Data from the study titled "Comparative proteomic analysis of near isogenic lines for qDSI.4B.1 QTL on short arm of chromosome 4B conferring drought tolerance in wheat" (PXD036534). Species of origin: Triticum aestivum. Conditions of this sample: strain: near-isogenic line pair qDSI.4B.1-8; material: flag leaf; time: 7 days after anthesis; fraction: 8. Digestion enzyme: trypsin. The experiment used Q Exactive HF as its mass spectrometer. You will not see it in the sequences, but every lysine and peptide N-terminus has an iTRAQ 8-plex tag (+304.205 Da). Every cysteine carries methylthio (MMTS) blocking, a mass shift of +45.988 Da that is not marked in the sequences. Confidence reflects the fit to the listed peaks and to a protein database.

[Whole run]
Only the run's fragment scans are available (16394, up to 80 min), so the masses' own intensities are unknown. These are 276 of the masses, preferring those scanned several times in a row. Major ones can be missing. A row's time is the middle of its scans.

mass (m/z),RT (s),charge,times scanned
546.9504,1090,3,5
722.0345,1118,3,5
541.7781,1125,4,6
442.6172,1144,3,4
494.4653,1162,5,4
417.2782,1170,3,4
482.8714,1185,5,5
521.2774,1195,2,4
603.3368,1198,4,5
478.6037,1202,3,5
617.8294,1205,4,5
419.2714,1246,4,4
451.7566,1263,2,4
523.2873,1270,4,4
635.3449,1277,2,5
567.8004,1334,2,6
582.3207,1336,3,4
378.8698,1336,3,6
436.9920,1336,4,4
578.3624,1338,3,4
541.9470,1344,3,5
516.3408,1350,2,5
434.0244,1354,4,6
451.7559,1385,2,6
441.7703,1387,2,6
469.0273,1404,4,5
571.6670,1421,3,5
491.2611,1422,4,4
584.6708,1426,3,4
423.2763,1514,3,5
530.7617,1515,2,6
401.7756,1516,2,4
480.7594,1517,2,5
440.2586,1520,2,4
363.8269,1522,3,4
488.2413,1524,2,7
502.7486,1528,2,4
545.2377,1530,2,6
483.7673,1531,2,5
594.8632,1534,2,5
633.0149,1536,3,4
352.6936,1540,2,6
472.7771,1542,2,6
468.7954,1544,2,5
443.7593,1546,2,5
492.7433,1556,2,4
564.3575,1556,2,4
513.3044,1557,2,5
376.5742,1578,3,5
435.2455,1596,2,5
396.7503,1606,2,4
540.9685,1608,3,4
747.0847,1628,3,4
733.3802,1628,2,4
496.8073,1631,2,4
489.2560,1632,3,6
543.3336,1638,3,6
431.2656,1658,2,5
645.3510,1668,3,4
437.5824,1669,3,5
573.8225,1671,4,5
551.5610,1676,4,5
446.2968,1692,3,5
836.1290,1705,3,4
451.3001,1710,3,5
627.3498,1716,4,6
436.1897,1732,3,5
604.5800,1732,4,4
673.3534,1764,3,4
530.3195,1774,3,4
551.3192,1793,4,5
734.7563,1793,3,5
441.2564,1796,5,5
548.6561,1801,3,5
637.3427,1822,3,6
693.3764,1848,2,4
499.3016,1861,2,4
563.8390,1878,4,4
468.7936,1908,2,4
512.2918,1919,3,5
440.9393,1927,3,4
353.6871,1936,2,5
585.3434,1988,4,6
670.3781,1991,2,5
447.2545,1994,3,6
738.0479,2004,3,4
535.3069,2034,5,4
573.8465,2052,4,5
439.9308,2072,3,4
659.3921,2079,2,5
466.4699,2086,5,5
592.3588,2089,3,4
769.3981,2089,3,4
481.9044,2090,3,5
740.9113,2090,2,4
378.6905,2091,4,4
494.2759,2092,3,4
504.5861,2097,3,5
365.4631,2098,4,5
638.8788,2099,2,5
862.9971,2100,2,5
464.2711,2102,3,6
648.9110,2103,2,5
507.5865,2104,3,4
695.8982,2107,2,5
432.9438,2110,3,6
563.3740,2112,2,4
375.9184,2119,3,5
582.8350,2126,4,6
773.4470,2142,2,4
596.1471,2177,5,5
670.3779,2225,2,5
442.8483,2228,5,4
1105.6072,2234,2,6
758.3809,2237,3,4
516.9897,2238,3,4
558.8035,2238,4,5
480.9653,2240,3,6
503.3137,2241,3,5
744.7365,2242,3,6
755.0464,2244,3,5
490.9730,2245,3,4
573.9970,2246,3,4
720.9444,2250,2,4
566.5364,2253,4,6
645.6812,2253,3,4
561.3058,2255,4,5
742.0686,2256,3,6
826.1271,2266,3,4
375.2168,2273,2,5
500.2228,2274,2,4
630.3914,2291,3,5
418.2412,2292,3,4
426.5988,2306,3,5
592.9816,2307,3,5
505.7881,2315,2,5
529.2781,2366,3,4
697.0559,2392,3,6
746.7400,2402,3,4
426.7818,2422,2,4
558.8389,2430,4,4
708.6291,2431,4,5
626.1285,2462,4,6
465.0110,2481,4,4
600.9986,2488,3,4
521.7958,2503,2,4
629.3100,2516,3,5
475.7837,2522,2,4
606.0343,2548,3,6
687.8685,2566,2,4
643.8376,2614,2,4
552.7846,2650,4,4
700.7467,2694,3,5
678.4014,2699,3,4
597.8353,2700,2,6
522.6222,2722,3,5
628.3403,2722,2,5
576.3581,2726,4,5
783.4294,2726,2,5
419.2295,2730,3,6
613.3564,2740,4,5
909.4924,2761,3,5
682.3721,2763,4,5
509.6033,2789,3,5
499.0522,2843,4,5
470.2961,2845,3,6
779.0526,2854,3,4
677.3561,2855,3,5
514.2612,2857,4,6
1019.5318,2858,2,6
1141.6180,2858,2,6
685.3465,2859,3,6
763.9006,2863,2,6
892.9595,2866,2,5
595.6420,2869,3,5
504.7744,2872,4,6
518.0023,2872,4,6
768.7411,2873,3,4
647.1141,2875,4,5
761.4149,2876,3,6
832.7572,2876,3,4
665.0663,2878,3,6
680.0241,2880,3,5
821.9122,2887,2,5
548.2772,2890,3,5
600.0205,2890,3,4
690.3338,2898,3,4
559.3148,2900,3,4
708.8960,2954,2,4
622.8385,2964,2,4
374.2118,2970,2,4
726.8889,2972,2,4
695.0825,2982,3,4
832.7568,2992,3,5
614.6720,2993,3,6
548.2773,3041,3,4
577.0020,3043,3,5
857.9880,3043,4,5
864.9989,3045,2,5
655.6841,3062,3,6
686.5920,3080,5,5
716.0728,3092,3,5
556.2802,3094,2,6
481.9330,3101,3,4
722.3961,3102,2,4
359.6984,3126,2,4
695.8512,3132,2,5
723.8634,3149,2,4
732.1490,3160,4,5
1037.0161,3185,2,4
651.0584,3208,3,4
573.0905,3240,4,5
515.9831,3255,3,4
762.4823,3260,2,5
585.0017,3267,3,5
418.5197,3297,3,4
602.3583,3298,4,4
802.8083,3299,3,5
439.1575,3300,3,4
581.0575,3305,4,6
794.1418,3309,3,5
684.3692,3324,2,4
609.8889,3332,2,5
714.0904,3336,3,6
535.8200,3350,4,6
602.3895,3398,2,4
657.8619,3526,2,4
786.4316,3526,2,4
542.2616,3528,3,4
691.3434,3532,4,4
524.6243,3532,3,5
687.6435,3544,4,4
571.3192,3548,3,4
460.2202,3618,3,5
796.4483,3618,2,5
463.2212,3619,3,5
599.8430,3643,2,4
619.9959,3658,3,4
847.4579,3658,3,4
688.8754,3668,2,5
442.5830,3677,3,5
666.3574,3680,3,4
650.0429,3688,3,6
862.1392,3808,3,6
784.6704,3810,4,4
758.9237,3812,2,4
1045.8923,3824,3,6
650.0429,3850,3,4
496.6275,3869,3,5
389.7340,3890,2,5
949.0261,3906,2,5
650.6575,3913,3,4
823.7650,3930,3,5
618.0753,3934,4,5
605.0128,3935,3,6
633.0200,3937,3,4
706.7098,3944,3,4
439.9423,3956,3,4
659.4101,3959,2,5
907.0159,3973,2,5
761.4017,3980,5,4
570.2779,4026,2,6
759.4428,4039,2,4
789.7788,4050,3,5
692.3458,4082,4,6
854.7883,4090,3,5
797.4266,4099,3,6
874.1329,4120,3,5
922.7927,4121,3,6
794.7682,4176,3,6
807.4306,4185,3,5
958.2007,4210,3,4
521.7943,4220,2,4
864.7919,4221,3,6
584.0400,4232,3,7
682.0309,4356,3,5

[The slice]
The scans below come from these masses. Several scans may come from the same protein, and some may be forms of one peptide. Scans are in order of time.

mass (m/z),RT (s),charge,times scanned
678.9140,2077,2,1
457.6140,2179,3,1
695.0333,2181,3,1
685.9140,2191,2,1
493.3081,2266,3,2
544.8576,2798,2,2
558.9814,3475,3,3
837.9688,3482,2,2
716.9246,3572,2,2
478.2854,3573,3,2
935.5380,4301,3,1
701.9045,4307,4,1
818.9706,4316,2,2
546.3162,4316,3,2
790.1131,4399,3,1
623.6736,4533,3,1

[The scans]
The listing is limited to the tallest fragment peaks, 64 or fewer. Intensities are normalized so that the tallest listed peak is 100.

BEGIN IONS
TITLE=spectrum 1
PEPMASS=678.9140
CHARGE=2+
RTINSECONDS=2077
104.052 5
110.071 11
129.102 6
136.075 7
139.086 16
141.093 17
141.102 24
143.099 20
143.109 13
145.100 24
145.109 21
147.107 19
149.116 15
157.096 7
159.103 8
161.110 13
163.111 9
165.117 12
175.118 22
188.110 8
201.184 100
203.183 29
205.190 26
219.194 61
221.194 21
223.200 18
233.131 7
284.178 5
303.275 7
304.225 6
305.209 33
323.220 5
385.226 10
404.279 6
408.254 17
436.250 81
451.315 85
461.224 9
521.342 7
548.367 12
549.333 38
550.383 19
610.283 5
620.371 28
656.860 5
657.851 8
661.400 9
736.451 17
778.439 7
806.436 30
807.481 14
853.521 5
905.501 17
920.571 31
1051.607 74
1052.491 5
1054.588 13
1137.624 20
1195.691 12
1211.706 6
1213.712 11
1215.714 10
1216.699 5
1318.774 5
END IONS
Top hit: MLAGEVK isolated at M+1
Estimated probability: 95%
From: a variant or close relative of Clp R domain-containing protein (LOC123102898, A0A3B6KF51)
Peak assignments: 451.315 (y1), 550.383 (y2), 736.451 (y4), 807.481 (y5), 920.571 (y6), 436.250 (b1), 549.333 (b2), 620.371 (b3), 806.436 (b5), 905.501 (b6), 408.254 (a1), 521.342 (a2), 778.439 (a5), 104.052 (immonium M), 305.209 (intact tag)

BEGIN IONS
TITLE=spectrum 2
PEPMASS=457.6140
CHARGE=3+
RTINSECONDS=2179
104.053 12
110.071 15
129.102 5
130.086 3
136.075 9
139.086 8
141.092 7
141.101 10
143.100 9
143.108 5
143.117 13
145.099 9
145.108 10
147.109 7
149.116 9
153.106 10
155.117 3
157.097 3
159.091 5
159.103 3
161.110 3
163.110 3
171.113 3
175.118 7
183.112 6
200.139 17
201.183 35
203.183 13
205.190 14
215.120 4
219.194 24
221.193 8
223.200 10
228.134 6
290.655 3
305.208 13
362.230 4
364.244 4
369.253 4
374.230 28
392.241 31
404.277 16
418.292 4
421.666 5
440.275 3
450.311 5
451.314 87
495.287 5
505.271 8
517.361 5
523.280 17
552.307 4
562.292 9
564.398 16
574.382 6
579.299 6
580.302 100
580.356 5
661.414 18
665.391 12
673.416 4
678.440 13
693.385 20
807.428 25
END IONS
Top hit: SMGINLK
Estimated probability: 99%
From: Clp R domain-containing protein (LOC123102898, A0A3B6KF51)
Peak assignments: 451.314 (y1), 564.398 (y2), 678.440 (y3), 392.241 (b1), 523.280 (b2), 580.302 (b3), 693.385 (b4), 807.428 (b5), 661.414 (y3-17), 505.271 (b2-18), 562.292 (b3-18), 364.244 (a1), 495.287 (a2), 552.307 (a3), 665.391 (a4), 143.117 (GI-28 internal), 171.113 (GI internal), 200.139 (IN-28 internal), 228.134 (IN internal), 104.053 (immonium M), 305.208 (intact tag)

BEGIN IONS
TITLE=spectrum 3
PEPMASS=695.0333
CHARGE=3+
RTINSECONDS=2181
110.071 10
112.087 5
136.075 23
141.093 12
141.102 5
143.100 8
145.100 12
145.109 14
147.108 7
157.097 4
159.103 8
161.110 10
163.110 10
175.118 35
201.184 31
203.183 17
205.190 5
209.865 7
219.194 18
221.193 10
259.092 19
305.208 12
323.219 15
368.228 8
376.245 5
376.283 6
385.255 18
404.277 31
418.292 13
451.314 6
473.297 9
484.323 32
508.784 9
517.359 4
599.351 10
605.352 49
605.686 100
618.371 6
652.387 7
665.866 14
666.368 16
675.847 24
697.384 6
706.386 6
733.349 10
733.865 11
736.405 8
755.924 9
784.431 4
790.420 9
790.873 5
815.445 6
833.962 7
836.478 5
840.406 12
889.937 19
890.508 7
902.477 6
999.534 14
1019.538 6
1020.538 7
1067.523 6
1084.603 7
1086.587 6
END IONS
Top hit: VVDDGYNPSYGARPLR
Estimated probability: 99%
From: a variant or close relative of Clp R domain-containing protein (LOC123102898, A0A3B6KF51)
Peak assignments: 175.118 (y1), 385.255 (y3), 508.784 (y9^2), 675.847 (y12^2), 733.349 (y13^2), 790.873 (y14^2), 840.406 (y15^2), 404.277 (b1), 618.371 (b3), 790.420 (b5), 1067.523 (b7), 368.228 (y3-17), 652.387 (y6-17), 815.445 (y7-17), 902.477 (y8-17), 999.534 (y9-17), 889.937 (b14-17^2), 376.283 (a1), 112.087 (immonium R-17), 136.075 (immonium Y), 305.208 (intact tag)

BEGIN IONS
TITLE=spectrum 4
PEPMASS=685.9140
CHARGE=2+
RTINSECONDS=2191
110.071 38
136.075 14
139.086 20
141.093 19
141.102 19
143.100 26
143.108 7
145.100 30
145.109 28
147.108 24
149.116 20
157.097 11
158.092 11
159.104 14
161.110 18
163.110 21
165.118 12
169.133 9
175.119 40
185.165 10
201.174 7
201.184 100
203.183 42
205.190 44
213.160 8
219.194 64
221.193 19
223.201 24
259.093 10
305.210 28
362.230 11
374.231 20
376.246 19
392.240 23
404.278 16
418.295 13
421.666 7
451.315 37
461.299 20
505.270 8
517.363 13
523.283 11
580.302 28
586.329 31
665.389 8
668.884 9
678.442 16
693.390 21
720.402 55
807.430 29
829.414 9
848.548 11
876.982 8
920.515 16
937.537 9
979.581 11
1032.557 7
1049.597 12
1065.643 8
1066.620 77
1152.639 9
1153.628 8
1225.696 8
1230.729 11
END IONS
Same neutral mass as scan 2, in a different charge state and at about the same time. The peaks in common include scan 2's b1, b2, b3, b4, b5, y1 and y3.
Top hit: SMGINLK
Estimated probability: 99%
From: Clp R domain-containing protein (LOC123102898, A0A3B6KF51)
Peak assignments: 451.315 (y1), 678.442 (y3), 848.548 (y5), 979.581 (y6), 392.240 (b1), 523.283 (b2), 580.302 (b3), 693.390 (b4), 807.430 (b5), 920.515 (b6), 505.270 (b2-18), 665.389 (a4), 305.210 (intact tag)

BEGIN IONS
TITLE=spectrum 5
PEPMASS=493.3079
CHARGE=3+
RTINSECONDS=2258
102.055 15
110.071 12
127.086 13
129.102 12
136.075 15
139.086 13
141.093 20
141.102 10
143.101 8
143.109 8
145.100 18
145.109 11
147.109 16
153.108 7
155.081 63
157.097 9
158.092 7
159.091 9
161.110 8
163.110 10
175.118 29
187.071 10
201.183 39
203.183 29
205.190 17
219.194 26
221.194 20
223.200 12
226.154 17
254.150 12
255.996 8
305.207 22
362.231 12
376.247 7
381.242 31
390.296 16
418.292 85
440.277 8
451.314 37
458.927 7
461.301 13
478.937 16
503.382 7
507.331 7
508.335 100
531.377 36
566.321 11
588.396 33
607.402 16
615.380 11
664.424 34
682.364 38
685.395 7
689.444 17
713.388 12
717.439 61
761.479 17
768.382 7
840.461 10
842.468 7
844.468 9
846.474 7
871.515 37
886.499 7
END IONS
Top hit: LIGEPGVGK
Estimated probability: 90%
From: Clp R domain-containing protein (LOC123102898, A0A3B6KF51)
Peak assignments: 451.314 (y1), 508.335 (y2), 607.402 (y3), 664.424 (y4), 761.479 (y5), 381.242 (y5^2), 418.292 (b1), 531.377 (b2), 588.396 (b3), 717.439 (b4), 871.515 (b6), 390.296 (a1), 503.382 (a2), 689.444 (a4), 127.086 (PG-28 internal), 129.102 (GV-28 internal), 155.081 (PG internal), 157.097 (GV internal), 187.071 (GE internal), 254.150 (PGV internal), 102.055 (immonium E), 305.207 (intact tag)

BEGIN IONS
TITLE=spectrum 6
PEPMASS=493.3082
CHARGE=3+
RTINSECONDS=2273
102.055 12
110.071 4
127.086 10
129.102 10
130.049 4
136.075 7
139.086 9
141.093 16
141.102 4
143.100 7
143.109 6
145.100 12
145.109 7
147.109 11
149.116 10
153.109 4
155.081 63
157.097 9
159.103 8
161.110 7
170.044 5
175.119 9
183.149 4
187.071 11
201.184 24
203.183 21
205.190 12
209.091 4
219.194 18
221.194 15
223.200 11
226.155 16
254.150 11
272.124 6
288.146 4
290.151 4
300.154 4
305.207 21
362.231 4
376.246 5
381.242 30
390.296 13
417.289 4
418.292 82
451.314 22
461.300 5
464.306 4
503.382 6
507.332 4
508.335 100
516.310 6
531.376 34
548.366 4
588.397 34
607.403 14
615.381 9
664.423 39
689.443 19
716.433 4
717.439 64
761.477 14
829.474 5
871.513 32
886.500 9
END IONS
Same precursor as scan 5 and at about the same time. The peaks in common include scan 5's b4, b6, y1, y2, y3, y4, y5 and y5^2.
Top hit: LIGEPGVGK
Estimated probability: 99%
From: Clp R domain-containing protein (LOC123102898, A0A3B6KF51)
Peak assignments: 451.314 (y1), 508.335 (y2), 607.403 (y3), 664.423 (y4), 761.477 (y5), 381.242 (y5^2), 418.292 (b1), 531.376 (b2), 588.397 (b3), 717.439 (b4), 871.513 (b6), 390.296 (a1), 503.382 (a2), 689.443 (a4), 127.086 (PG-28 internal), 129.102 (GV-28 internal), 155.081 (PG internal), 157.097 (GV internal), 187.071 (GE internal), 254.150 (PGV internal), 300.154 (IGE internal), 102.055 (immonium E)

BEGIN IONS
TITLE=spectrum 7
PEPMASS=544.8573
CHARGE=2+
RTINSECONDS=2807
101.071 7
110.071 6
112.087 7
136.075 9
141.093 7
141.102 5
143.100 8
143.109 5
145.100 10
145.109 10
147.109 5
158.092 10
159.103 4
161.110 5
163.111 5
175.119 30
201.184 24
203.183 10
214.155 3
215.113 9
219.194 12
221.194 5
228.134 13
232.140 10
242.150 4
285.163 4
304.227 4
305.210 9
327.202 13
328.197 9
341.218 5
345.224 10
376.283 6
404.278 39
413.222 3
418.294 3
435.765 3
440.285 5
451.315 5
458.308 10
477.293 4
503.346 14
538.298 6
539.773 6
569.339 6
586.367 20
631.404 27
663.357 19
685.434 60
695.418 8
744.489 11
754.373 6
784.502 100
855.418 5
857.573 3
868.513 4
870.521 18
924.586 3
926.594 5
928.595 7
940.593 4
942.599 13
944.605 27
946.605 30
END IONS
Top hit: VVQILGR
Estimated probability: 99%
From: Clp R domain-containing protein (LOC123102898, A0A3B6KF51)
Peak assignments: 175.119 (y1), 232.140 (y2), 345.224 (y3), 458.308 (y4), 586.367 (y5), 685.434 (y6), 404.278 (b1), 503.346 (b2), 631.404 (b3), 744.489 (b4), 857.573 (b5), 158.092 (y1-17), 215.113 (y2-17), 328.197 (y3-17), 569.339 (y5-17), 376.283 (a1), 341.218 (VQI internal), 101.071 (immonium Q), 112.087 (immonium R-17), 305.210 (intact tag)

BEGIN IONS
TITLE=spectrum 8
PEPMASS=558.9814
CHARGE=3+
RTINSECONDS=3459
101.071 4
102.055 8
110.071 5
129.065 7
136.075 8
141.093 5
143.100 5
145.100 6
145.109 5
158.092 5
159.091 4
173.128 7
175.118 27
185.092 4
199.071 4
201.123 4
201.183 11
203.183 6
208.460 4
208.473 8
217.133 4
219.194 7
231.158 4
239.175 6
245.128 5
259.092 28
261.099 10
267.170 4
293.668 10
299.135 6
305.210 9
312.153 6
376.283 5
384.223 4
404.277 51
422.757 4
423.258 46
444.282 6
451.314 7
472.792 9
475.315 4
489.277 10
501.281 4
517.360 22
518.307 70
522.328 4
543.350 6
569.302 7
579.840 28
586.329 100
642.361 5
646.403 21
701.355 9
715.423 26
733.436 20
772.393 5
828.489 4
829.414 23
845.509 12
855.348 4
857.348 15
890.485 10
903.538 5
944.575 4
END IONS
Top hit: VLESLGADPSNIR
Estimated probability: 99%
From: Clp R domain-containing protein (LOC123102898, A0A3B6KF51)
Peak assignments: 175.118 (y1), 489.277 (y4), 586.329 (y5), 293.668 (y5^2), 701.355 (y6), 772.393 (y7), 829.414 (y8), 404.277 (b1), 517.360 (b2), 646.403 (b3), 733.436 (b4), 903.538 (b6), 158.092 (y1-17), 569.302 (y5-17), 715.423 (b4-18), 376.283 (a1), 101.071 (GA-28 internal), 129.065 (GA internal), 173.128 (SL-28 internal), 185.092 (PS internal), 201.123 (SL internal), 299.135 (PSN internal), 102.055 (immonium E), 305.210 (intact tag)

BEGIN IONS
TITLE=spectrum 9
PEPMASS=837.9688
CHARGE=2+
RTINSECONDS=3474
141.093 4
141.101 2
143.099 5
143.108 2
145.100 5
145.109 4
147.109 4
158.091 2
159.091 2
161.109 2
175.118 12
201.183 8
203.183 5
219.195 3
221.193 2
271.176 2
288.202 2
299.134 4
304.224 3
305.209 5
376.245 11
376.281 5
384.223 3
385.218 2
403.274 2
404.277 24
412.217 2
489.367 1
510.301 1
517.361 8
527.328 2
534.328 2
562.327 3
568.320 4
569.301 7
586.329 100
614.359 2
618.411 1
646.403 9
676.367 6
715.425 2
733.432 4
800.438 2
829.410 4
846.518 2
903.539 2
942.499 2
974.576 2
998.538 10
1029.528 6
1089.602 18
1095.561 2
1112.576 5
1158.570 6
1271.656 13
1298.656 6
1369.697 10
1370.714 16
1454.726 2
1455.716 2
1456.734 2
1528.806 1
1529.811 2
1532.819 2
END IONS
Same neutral mass as scan 8, at another charge and at about the same time. The peaks in common include scan 8's b1, b2, b3, b4, b6, y1, y5 and y8.
Top hit: VLESLGADPSNIR
Estimated probability: 99%
From: Clp R domain-containing protein (LOC123102898, A0A3B6KF51)
Peak assignments: 175.118 (y1), 288.202 (y2), 586.329 (y5), 829.410 (y8), 942.499 (y9), 1029.528 (y10), 1158.570 (y11), 1271.656 (y12), 404.277 (b1), 517.361 (b2), 646.403 (b3), 733.432 (b4), 846.518 (b5), 903.539 (b6), 974.576 (b7), 1089.602 (b8), 158.091 (y1-17), 271.176 (y2-17), 385.218 (y3-17), 568.320 (y5-18), 569.301 (y5-17), 715.425 (b4-18), 1370.714 (b11-17), 376.281 (a1), 489.367 (a2), 618.411 (a3), 299.134 (PSN internal), 412.217 (PSNI internal), 305.209 (intact tag)

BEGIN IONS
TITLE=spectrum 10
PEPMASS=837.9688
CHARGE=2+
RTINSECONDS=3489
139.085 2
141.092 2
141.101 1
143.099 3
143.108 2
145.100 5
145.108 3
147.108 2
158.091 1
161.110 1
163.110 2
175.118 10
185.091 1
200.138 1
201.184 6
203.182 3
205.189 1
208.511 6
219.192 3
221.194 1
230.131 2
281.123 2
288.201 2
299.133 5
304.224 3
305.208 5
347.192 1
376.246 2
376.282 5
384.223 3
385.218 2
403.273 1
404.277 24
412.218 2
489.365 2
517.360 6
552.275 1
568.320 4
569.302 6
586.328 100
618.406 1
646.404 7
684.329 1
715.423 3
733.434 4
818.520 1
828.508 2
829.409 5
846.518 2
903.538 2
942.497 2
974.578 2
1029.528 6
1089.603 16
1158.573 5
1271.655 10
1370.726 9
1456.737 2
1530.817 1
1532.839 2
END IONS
Same precursor as scan 9 and at about the same time. Recurring here: scan 9's y1, y2, y5, y8, y9, y10, y11 and y12.
Top hit: VLESLGADPSNIR
Estimated probability: 99%
From: Clp R domain-containing protein (LOC123102898, A0A3B6KF51)
Peak assignments: 175.118 (y1), 288.201 (y2), 586.328 (y5), 829.409 (y8), 942.497 (y9), 1029.528 (y10), 1158.573 (y11), 1271.655 (y12), 404.277 (b1), 517.360 (b2), 646.404 (b3), 733.434 (b4), 846.518 (b5), 903.538 (b6), 974.578 (b7), 1089.603 (b8), 158.091 (y1-17), 385.218 (y3-17), 568.320 (y5-18), 569.302 (y5-17), 684.329 (y6-17), 715.423 (b4-18), 828.508 (b5-18), 376.282 (a1), 489.365 (a2), 618.406 (a3), 818.520 (a5), 185.091 (PS internal), 281.123 (PSN-18 internal), 299.133 (PSN internal), 412.218 (PSNI internal)

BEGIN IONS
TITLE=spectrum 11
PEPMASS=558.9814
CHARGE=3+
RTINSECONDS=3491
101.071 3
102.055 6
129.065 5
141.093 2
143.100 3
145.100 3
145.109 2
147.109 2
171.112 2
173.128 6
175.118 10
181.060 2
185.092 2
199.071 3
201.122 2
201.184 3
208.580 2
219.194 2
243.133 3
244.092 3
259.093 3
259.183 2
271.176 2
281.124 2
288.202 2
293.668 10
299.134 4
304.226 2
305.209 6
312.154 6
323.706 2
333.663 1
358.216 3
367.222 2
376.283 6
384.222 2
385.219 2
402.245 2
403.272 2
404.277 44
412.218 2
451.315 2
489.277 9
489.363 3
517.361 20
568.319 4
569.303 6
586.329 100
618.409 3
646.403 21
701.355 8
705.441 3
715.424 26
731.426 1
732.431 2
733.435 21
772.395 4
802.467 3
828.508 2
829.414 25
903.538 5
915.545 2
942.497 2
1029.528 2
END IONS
Same precursor as scan 8. The peaks in common include scan 8's b6, y1, y4, y5, y5^2, y6, y7 and y8.
Top hit: VLESLGADPSNIR
Estimated probability: 99%
From: Clp R domain-containing protein (LOC123102898, A0A3B6KF51)
Peak assignments: 175.118 (y1), 288.202 (y2), 402.245 (y3), 489.277 (y4), 586.329 (y5), 293.668 (y5^2), 701.355 (y6), 772.395 (y7), 829.414 (y8), 942.497 (y9), 1029.528 (y10), 404.277 (b1), 517.361 (b2), 646.403 (b3), 733.435 (b4), 903.538 (b6), 271.176 (y2-17), 385.219 (y3-17), 568.319 (y5-18), 569.303 (y5-17), 715.424 (b4-18), 828.508 (b5-18), 376.283 (a1), 489.363 (a2), 618.409 (a3), 705.441 (a4), 101.071 (GA-28 internal), 129.065 (GA internal), 171.112 (LG internal), 173.128 (SL-28 internal), 185.092 (PS internal), 201.122 (SL internal), 243.133 (LE internal), 244.092 (GAD internal), 281.124 (PSN-18 internal), 299.134 (PSN internal), 412.218 (PSNI internal), 102.055 (immonium E), 305.209 (intact tag)

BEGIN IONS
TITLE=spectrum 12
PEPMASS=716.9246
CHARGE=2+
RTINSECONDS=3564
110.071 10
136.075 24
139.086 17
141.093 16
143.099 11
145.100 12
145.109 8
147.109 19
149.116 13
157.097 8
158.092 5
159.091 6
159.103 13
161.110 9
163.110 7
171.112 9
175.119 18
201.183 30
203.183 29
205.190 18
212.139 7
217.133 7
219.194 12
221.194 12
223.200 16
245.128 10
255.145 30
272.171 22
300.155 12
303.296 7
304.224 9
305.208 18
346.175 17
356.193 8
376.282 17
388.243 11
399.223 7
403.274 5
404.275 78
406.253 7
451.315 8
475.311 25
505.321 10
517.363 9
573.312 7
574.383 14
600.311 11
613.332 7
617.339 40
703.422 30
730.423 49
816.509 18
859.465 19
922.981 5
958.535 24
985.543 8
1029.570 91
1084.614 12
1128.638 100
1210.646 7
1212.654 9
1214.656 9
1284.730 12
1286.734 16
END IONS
Top hit: VAVEIPFTPR
Estimated probability: 99%
From: Clp R domain-containing protein (LOC123102898, A0A3B6KF51)
Peak assignments: 175.119 (y1), 272.171 (y2), 617.339 (y5), 730.423 (y6), 859.465 (y7), 958.535 (y8), 1029.570 (y9), 404.275 (b1), 475.311 (b2), 574.383 (b3), 703.422 (b4), 816.509 (b5), 158.092 (y1-17), 255.145 (y2-17), 356.193 (y3-17), 600.311 (y5-17), 376.282 (a1), 171.112 (AV internal), 217.133 (PF-28 internal), 245.128 (PF internal), 300.155 (AVE internal), 346.175 (PFT internal)

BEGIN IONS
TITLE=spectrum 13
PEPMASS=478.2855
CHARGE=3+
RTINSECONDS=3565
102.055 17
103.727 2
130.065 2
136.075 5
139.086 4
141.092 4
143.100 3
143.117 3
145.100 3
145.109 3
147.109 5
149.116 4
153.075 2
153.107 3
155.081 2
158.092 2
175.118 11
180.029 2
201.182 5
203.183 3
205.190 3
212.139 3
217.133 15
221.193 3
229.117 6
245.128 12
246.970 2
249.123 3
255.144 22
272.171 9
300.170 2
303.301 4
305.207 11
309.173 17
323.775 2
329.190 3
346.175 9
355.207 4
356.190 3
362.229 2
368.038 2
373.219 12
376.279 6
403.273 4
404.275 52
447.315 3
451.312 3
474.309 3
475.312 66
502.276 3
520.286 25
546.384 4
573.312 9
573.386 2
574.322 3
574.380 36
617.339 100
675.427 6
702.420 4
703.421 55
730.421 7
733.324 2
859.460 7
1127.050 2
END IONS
Same neutral mass as scan 12, in a different charge state and at about the same time. Recurring here: scan 12's b2, b3, b4, y1, y2, y5, y6 and y7.
Top hit: VAVEIPFTPR
Estimated probability: 99%
From: Clp R domain-containing protein (LOC123102898, A0A3B6KF51)
Peak assignments: 175.118 (y1), 272.171 (y2), 373.219 (y3), 520.286 (y4), 617.339 (y5), 309.173 (y5^2), 730.421 (y6), 859.460 (y7), 404.275 (b1), 475.312 (b2), 574.380 (b3), 703.421 (b4), 158.092 (y1-17), 255.144 (y2-17), 355.207 (y3-18), 356.190 (y3-17), 502.276 (y4-18), 300.170 (y5-18^2), 376.279 (a1), 447.315 (a2), 546.384 (a3), 675.427 (a4), 217.133 (PF-28 internal), 229.117 (VE internal), 245.128 (PF internal), 249.123 (FT internal), 346.175 (PFT internal), 102.055 (immonium E)

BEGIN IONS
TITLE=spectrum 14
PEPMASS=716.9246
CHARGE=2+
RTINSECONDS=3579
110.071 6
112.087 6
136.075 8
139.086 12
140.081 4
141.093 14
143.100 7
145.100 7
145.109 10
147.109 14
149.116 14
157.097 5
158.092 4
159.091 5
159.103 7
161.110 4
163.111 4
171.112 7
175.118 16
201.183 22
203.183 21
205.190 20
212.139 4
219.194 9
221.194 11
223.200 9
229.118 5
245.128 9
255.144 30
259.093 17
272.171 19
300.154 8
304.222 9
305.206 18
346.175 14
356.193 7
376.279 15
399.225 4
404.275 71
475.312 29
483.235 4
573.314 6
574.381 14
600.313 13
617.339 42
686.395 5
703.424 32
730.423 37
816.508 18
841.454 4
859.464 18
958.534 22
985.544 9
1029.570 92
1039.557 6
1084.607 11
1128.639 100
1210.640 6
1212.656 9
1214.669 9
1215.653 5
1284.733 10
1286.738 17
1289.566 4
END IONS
The same precursor as scan 12 and at about the same time. The peaks in common include scan 12's b5, y1, y2, y5, y6, y7, y8 and y9.
Top hit: VAVEIPFTPR
Estimated probability: 99%
From: Clp R domain-containing protein (LOC123102898, A0A3B6KF51)
Peak assignments: 175.118 (y1), 272.171 (y2), 617.339 (y5), 730.423 (y6), 859.464 (y7), 958.534 (y8), 1029.570 (y9), 404.275 (b1), 475.312 (b2), 574.381 (b3), 703.424 (b4), 816.508 (b5), 158.092 (y1-17), 255.144 (y2-17), 356.193 (y3-17), 600.313 (y5-17), 841.454 (y7-18), 171.112 (AV internal), 229.118 (VE internal), 245.128 (PF internal), 300.154 (AVE internal), 346.175 (PFT internal), 112.087 (immonium R-17)

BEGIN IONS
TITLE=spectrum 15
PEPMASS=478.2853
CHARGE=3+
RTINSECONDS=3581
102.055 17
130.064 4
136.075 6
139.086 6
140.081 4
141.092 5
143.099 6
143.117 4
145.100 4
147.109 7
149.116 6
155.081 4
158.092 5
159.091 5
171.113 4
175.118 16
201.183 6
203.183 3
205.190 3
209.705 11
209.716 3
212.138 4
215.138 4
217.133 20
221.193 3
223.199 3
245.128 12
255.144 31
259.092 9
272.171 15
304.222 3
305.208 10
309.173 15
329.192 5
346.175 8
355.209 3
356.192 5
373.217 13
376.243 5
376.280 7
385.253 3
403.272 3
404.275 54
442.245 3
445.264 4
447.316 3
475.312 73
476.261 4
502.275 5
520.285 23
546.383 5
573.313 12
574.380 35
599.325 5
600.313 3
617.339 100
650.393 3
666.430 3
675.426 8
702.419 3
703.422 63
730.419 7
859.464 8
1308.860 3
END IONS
The same neutral mass as scan 12, at another charge and at about the same time. Shared peaks include that scan's b2, b3, b4, y1, y2, y5, y6 and y7.
Top hit: VAVEIPFTPR
Estimated probability: 99%
From: Clp R domain-containing protein (LOC123102898, A0A3B6KF51)
Peak assignments: 175.118 (y1), 272.171 (y2), 373.217 (y3), 520.285 (y4), 617.339 (y5), 309.173 (y5^2), 730.419 (y6), 859.464 (y7), 404.275 (b1), 475.312 (b2), 574.380 (b3), 703.422 (b4), 158.092 (y1-17), 255.144 (y2-17), 355.209 (y3-18), 356.192 (y3-17), 502.275 (y4-18), 599.325 (y5-18), 600.313 (y5-17), 376.280 (a1), 447.316 (a2), 546.383 (a3), 675.426 (a4), 143.117 (AV-28 internal), 171.113 (AV internal), 217.133 (PF-28 internal), 245.128 (PF internal), 346.175 (PFT internal), 102.055 (immonium E)

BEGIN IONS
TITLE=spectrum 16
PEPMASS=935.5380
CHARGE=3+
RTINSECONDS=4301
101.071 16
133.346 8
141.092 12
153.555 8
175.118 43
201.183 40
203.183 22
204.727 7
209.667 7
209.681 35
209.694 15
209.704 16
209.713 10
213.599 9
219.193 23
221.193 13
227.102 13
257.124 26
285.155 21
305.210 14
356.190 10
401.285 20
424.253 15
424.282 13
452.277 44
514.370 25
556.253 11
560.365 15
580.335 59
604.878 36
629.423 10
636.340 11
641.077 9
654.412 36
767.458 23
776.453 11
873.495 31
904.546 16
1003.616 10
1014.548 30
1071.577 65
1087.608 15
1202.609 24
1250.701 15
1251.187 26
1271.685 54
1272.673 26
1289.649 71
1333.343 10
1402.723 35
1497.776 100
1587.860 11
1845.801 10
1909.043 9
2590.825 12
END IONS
Top hit: FQPVKVPEPSVDETIEILR
Estimated probability: 99%
From: Clp R domain-containing protein (LOC123102898, A0A3B6KF51)
Peak assignments: 175.118 (y1), 401.285 (y3), 873.495 (y7), 1271.685 (y11), 636.340 (y11^2), 1497.776 (y13), 452.277 (b1), 580.335 (b2), 776.453 (b4), 604.878 (b5^2), 654.412 (b6^2), 767.458 (b8^2), 1250.701 (b17-17^2), 424.282 (a1), 227.102 (PE internal), 629.423 (PVK internal), 101.071 (immonium Q), 305.210 (intact tag)

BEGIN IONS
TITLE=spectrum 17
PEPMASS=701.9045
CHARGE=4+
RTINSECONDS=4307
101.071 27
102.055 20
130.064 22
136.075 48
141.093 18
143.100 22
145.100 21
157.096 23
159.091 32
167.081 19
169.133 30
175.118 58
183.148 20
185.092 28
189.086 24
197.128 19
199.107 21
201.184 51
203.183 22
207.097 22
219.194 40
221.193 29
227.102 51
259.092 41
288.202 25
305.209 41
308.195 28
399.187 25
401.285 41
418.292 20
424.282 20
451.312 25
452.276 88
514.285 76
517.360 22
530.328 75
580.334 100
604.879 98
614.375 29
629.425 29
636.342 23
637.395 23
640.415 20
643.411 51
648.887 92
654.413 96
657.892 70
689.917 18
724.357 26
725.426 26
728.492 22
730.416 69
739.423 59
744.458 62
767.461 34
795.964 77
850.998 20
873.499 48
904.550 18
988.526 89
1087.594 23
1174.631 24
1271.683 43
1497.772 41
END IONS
The same neutral mass as scan 16, at another charge and at about the same time. Shared peaks include scan 16's b6^2, b8^2, y1, y3, y7, y11, y11^2 and y13.
Top hit: FQPVKVPEPSVDETIEILR
Estimated probability: 99%
From: Clp R domain-containing protein (LOC123102898, A0A3B6KF51)
Peak assignments: 175.118 (y1), 288.202 (y2), 401.285 (y3), 530.328 (y4), 643.411 (y5), 744.458 (y6), 873.499 (y7), 988.526 (y8), 1087.594 (y9), 1174.631 (y10), 1271.683 (y11), 636.342 (y11^2), 1497.772 (y13), 452.276 (b1), 580.334 (b2), 604.879 (b5^2), 654.413 (b6^2), 767.461 (b8^2), 850.998 (b10-17^2), 424.282 (a1), 157.096 (PS-28 internal), 167.081 (PS-18 internal), 169.133 (PV-28 internal), 185.092 (PS internal), 197.128 (PV internal), 199.107 (PE-28 internal), 227.102 (PE internal), 399.187 (PSVD internal), 629.425 (PVK internal), 728.492 (PVKV internal), 101.071 (immonium Q), 102.055 (immonium E), 305.209 (intact tag)

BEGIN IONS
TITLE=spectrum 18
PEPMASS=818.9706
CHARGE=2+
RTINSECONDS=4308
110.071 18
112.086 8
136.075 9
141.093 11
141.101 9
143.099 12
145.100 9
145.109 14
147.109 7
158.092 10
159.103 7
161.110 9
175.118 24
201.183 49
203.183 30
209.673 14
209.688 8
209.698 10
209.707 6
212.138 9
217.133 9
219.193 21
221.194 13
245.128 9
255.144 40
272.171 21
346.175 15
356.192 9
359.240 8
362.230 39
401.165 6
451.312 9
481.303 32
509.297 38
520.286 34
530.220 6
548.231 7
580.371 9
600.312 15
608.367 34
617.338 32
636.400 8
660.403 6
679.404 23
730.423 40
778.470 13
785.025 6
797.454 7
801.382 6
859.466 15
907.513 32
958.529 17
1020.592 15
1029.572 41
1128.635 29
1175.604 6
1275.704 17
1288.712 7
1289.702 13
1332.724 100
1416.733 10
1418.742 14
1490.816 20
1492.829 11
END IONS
Against scan 13, the neutral mass is about 204.09 Da heavier. The peaks in common include scan 13's y1, y2, y4, y5, y6 and y7. Moved by the same mass: that scan's b1 to 608.367 (b3 here), b2 to 679.404 (b4 here), b3 to 778.470 (b5 here), b4 to 907.513 (b6 here).
Top hit: GFVAVEIPFTPR
Estimated probability: 99%
From: Clp R domain-containing protein (LOC123102898, A0A3B6KF51)
Peak assignments: 175.118 (y1), 272.171 (y2), 520.286 (y4), 617.338 (y5), 730.423 (y6), 859.466 (y7), 958.529 (y8), 1029.572 (y9), 1128.635 (y10), 1275.704 (y11), 362.230 (b1), 509.297 (b2), 608.367 (b3), 679.404 (b4), 778.470 (b5), 907.513 (b6), 1020.592 (b7), 158.092 (y1-17), 255.144 (y2-17), 356.192 (y3-17), 600.312 (y5-17), 481.303 (a2), 580.371 (a3), 217.133 (PF-28 internal), 245.128 (PF internal), 346.175 (PFT internal), 112.086 (immonium R-17)

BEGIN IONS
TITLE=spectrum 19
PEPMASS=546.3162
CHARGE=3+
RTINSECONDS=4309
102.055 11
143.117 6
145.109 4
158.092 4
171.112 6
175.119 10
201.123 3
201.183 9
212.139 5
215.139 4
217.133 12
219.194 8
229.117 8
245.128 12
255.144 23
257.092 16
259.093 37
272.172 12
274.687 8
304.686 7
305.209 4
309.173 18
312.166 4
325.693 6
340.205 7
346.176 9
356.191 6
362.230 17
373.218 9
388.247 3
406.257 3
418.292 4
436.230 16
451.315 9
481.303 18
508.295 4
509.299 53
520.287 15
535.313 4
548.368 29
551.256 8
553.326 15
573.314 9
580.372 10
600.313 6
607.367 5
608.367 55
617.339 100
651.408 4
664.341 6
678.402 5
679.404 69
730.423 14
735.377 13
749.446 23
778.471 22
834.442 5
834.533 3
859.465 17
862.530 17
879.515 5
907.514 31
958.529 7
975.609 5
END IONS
Same neutral mass as scan 18, in a different charge state and at about the same time. Recurring here: that scan's b6, y1, y2, y4, y5, y6, y7 and y8.
Top hit: GFVAVEIPFTPR
Estimated probability: 99%
From: Clp R domain-containing protein (LOC123102898, A0A3B6KF51)
Peak assignments: 175.119 (y1), 272.172 (y2), 373.218 (y3), 520.287 (y4), 617.339 (y5), 309.173 (y5^2), 730.423 (y6), 859.465 (y7), 958.529 (y8), 362.230 (b1), 509.299 (b2), 608.367 (b3), 679.404 (b4), 778.471 (b5), 907.514 (b6), 158.092 (y1-17), 255.144 (y2-17), 356.191 (y3-17), 600.313 (y5-17), 481.303 (a2), 580.372 (a3), 651.408 (a4), 879.515 (a6), 143.117 (VA-28 internal), 171.112 (VA internal), 201.123 (VE-28 internal), 217.133 (PF-28 internal), 229.117 (VE internal), 245.128 (PF internal), 346.176 (PFT internal), 102.055 (immonium E)

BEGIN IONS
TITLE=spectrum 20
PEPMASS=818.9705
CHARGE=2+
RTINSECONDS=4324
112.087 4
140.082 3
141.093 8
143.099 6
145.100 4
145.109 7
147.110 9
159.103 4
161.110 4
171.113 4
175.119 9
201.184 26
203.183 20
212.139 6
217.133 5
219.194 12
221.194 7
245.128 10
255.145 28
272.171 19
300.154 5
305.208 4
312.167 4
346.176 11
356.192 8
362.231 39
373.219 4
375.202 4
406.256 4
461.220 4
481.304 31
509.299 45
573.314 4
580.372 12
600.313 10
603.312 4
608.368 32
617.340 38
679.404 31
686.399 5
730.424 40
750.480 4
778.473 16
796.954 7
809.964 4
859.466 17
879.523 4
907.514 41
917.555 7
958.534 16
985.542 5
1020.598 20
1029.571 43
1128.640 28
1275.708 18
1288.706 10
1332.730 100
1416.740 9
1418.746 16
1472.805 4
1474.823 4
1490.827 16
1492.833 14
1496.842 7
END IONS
The same precursor as scan 18 and at about the same time. Shared peaks include that scan's y2, y5, y6, y7, y8, y9, y10 and y11.
Top hit: GFVAVEIPFTPR
Estimated probability: 99%
From: Clp R domain-containing protein (LOC123102898, A0A3B6KF51)
Peak assignments: 175.119 (y1), 272.171 (y2), 373.219 (y3), 617.340 (y5), 730.424 (y6), 859.466 (y7), 958.534 (y8), 1029.571 (y9), 1128.640 (y10), 1275.708 (y11), 362.231 (b1), 509.299 (b2), 608.368 (b3), 679.404 (b4), 778.473 (b5), 907.514 (b6), 1020.598 (b7), 255.145 (y2-17), 356.192 (y3-17), 600.313 (y5-17), 481.304 (a2), 580.372 (a3), 750.480 (a5), 879.523 (a6), 809.964 (precursor-18^2), 171.113 (VA internal), 217.133 (PF-28 internal), 245.128 (PF internal), 300.154 (AVE internal), 346.176 (PFT internal), 112.087 (immonium R-17)

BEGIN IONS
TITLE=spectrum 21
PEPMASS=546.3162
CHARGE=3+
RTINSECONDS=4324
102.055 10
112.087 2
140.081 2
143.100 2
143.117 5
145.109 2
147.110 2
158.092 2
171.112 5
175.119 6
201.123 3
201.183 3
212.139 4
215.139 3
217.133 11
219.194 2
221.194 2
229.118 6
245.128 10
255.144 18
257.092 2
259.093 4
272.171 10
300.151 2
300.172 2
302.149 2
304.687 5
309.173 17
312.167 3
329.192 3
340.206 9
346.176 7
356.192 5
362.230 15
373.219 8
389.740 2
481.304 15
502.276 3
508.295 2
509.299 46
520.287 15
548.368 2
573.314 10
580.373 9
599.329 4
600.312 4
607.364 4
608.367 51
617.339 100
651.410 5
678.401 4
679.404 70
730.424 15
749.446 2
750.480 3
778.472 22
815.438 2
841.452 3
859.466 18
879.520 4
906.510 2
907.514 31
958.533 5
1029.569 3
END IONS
The same precursor as scan 19 and at about the same time. Recurring here: scan 19's y2, y3, y4, y5, y5^2, y6, y7 and y8.
Top hit: GFVAVEIPFTPR
Estimated probability: 99%
From: Clp R domain-containing protein (LOC123102898, A0A3B6KF51)
Peak assignments: 175.119 (y1), 272.171 (y2), 373.219 (y3), 520.287 (y4), 617.339 (y5), 309.173 (y5^2), 730.424 (y6), 859.466 (y7), 958.533 (y8), 1029.569 (y9), 362.230 (b1), 509.299 (b2), 608.367 (b3), 679.404 (b4), 778.472 (b5), 907.514 (b6), 158.092 (y1-17), 255.144 (y2-17), 356.192 (y3-17), 502.276 (y4-18), 599.329 (y5-18), 600.312 (y5-17), 841.452 (y7-18), 481.304 (a2), 580.373 (a3), 651.410 (a4), 750.480 (a5), 879.520 (a6), 143.117 (VA-28 internal), 171.112 (VA internal), 201.123 (VE-28 internal), 217.133 (PF-28 internal), 229.118 (VE internal), 245.128 (PF internal), 346.176 (PFT internal), 102.055 (immonium E), 112.087 (immonium R-17)

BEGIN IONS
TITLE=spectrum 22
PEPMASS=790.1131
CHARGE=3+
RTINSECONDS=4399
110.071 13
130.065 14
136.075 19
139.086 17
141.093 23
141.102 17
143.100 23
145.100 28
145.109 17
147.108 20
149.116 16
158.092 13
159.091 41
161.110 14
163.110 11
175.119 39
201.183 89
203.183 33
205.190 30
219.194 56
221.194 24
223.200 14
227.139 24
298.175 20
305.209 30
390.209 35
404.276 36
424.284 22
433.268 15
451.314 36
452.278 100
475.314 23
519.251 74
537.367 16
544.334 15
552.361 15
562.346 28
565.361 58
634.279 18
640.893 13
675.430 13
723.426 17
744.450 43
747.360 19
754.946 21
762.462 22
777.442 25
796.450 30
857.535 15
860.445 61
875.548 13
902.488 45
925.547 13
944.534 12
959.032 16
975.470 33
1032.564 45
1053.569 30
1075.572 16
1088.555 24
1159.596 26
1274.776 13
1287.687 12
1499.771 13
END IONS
Top hit: FLPDKAIDLIDEAGSR
Estimated probability: 99%
From: Clp R domain-containing protein (LOC123102898, A0A3B6KF51)
Peak assignments: 175.119 (y1), 390.209 (y4), 519.251 (y5), 634.279 (y6), 747.360 (y7), 860.445 (y8), 975.470 (y9), 1088.555 (y10), 1159.596 (y11), 796.450 (y12^2), 902.488 (y14^2), 959.032 (y15^2), 452.278 (b1), 565.361 (b2), 777.442 (b4), 640.893 (b6^2), 754.946 (b8^2), 925.547 (b11^2), 158.092 (y1-17), 424.284 (a1), 537.367 (a2), 944.534 (PDKAID internal), 305.209 (intact tag)

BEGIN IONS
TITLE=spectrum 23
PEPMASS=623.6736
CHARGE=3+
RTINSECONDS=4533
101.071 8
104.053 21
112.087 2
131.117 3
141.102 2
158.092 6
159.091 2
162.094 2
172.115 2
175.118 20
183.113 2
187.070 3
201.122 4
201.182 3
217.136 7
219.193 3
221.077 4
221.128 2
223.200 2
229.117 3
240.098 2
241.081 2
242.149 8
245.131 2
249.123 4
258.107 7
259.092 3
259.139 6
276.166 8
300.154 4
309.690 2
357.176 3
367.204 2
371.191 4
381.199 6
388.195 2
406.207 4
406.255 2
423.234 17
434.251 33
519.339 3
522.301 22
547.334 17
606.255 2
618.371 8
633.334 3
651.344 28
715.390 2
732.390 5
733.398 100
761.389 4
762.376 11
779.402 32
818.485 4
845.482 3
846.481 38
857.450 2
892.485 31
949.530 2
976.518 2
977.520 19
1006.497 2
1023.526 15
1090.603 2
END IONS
Top hit: EIADIMLQEVFTR
Estimated probability: 99%
From: Clp R domain-containing protein (LOC123102898, A0A3B6KF51)
Peak assignments: 175.118 (y1), 276.166 (y2), 423.234 (y3), 522.301 (y4), 651.344 (y5), 779.402 (y6), 892.485 (y7), 1023.526 (y8), 434.251 (b1), 547.334 (b2), 618.371 (b3), 733.398 (b4), 846.481 (b5), 977.520 (b6), 1090.603 (b7), 158.092 (y1-17), 259.139 (y2-17), 406.207 (y3-17), 633.334 (y5-18), 761.389 (y6-18), 762.376 (y6-17), 381.199 (y6-18^2), 1006.497 (y8-17), 715.390 (b4-18), 406.255 (a1), 519.339 (a2), 818.485 (a5), 949.530 (a6), 187.070 (AD internal), 201.122 (DI-28 internal), 217.136 (IM-28 internal), 221.128 (FT-28 internal), 229.117 (DI internal), 240.098 (QE-18 internal), 242.149 (LQ internal), 245.131 (IM internal), 249.123 (FT internal), 258.107 (QE internal), 300.154 (IAD internal), 357.176 (QEV internal), 371.191 (LQE internal), 101.071 (immonium Q), 104.053 (immonium M), 112.087 (immonium R-17)

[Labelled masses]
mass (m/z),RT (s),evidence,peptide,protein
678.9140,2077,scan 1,MLAGEVK isolated at M+1,a variant or close relative of Clp R domain-containing protein (A0A3B6KF51)
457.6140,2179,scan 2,SMGINLK,Clp R domain-containing protein (A0A3B6KF51)
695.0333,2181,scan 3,VVDDGYNPSYGARPLR,a variant or close relative of Clp R domain-containing protein (A0A3B6KF51)
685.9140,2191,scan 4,SMGINLK,Clp R domain-containing protein (A0A3B6KF51)
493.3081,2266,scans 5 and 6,LIGEPGVGK,Clp R domain-containing protein (A0A3B6KF51)
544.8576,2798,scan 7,VVQILGR,Clp R domain-containing protein (A0A3B6KF51)
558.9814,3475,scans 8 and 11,VLESLGADPSNIR,Clp R domain-containing protein (A0A3B6KF51)
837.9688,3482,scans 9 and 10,VLESLGADPSNIR,Clp R domain-containing protein (A0A3B6KF51)
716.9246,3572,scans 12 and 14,VAVEIPFTPR,Clp R domain-containing protein (A0A3B6KF51)
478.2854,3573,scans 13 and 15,VAVEIPFTPR,Clp R domain-containing protein (A0A3B6KF51)
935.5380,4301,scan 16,FQPVKVPEPSVDETIEILR,Clp R domain-containing protein (A0A3B6KF51)
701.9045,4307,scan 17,FQPVKVPEPSVDETIEILR,Clp R domain-containing protein (A0A3B6KF51)
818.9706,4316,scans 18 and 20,GFVAVEIPFTPR,Clp R domain-containing protein (A0A3B6KF51)
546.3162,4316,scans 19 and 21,GFVAVEIPFTPR,Clp R domain-containing protein (A0A3B6KF51)
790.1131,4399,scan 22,FLPDKAIDLIDEAGSR,Clp R domain-containing protein (A0A3B6KF51)
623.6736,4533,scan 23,EIADIMLQEVFTR,Clp R domain-containing protein (A0A3B6KF51)

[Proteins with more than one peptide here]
- Scans 1, 2, 3, 4, 5, 6, 7, 8, 9, 10, 11, 12, 13, 14, 15, 16, 17, 18, 19, 20, 21, 22 and 23: 11 peptides of Clp R domain-containing protein (LOC123102898, A0A3B6KF51) or of its close relatives.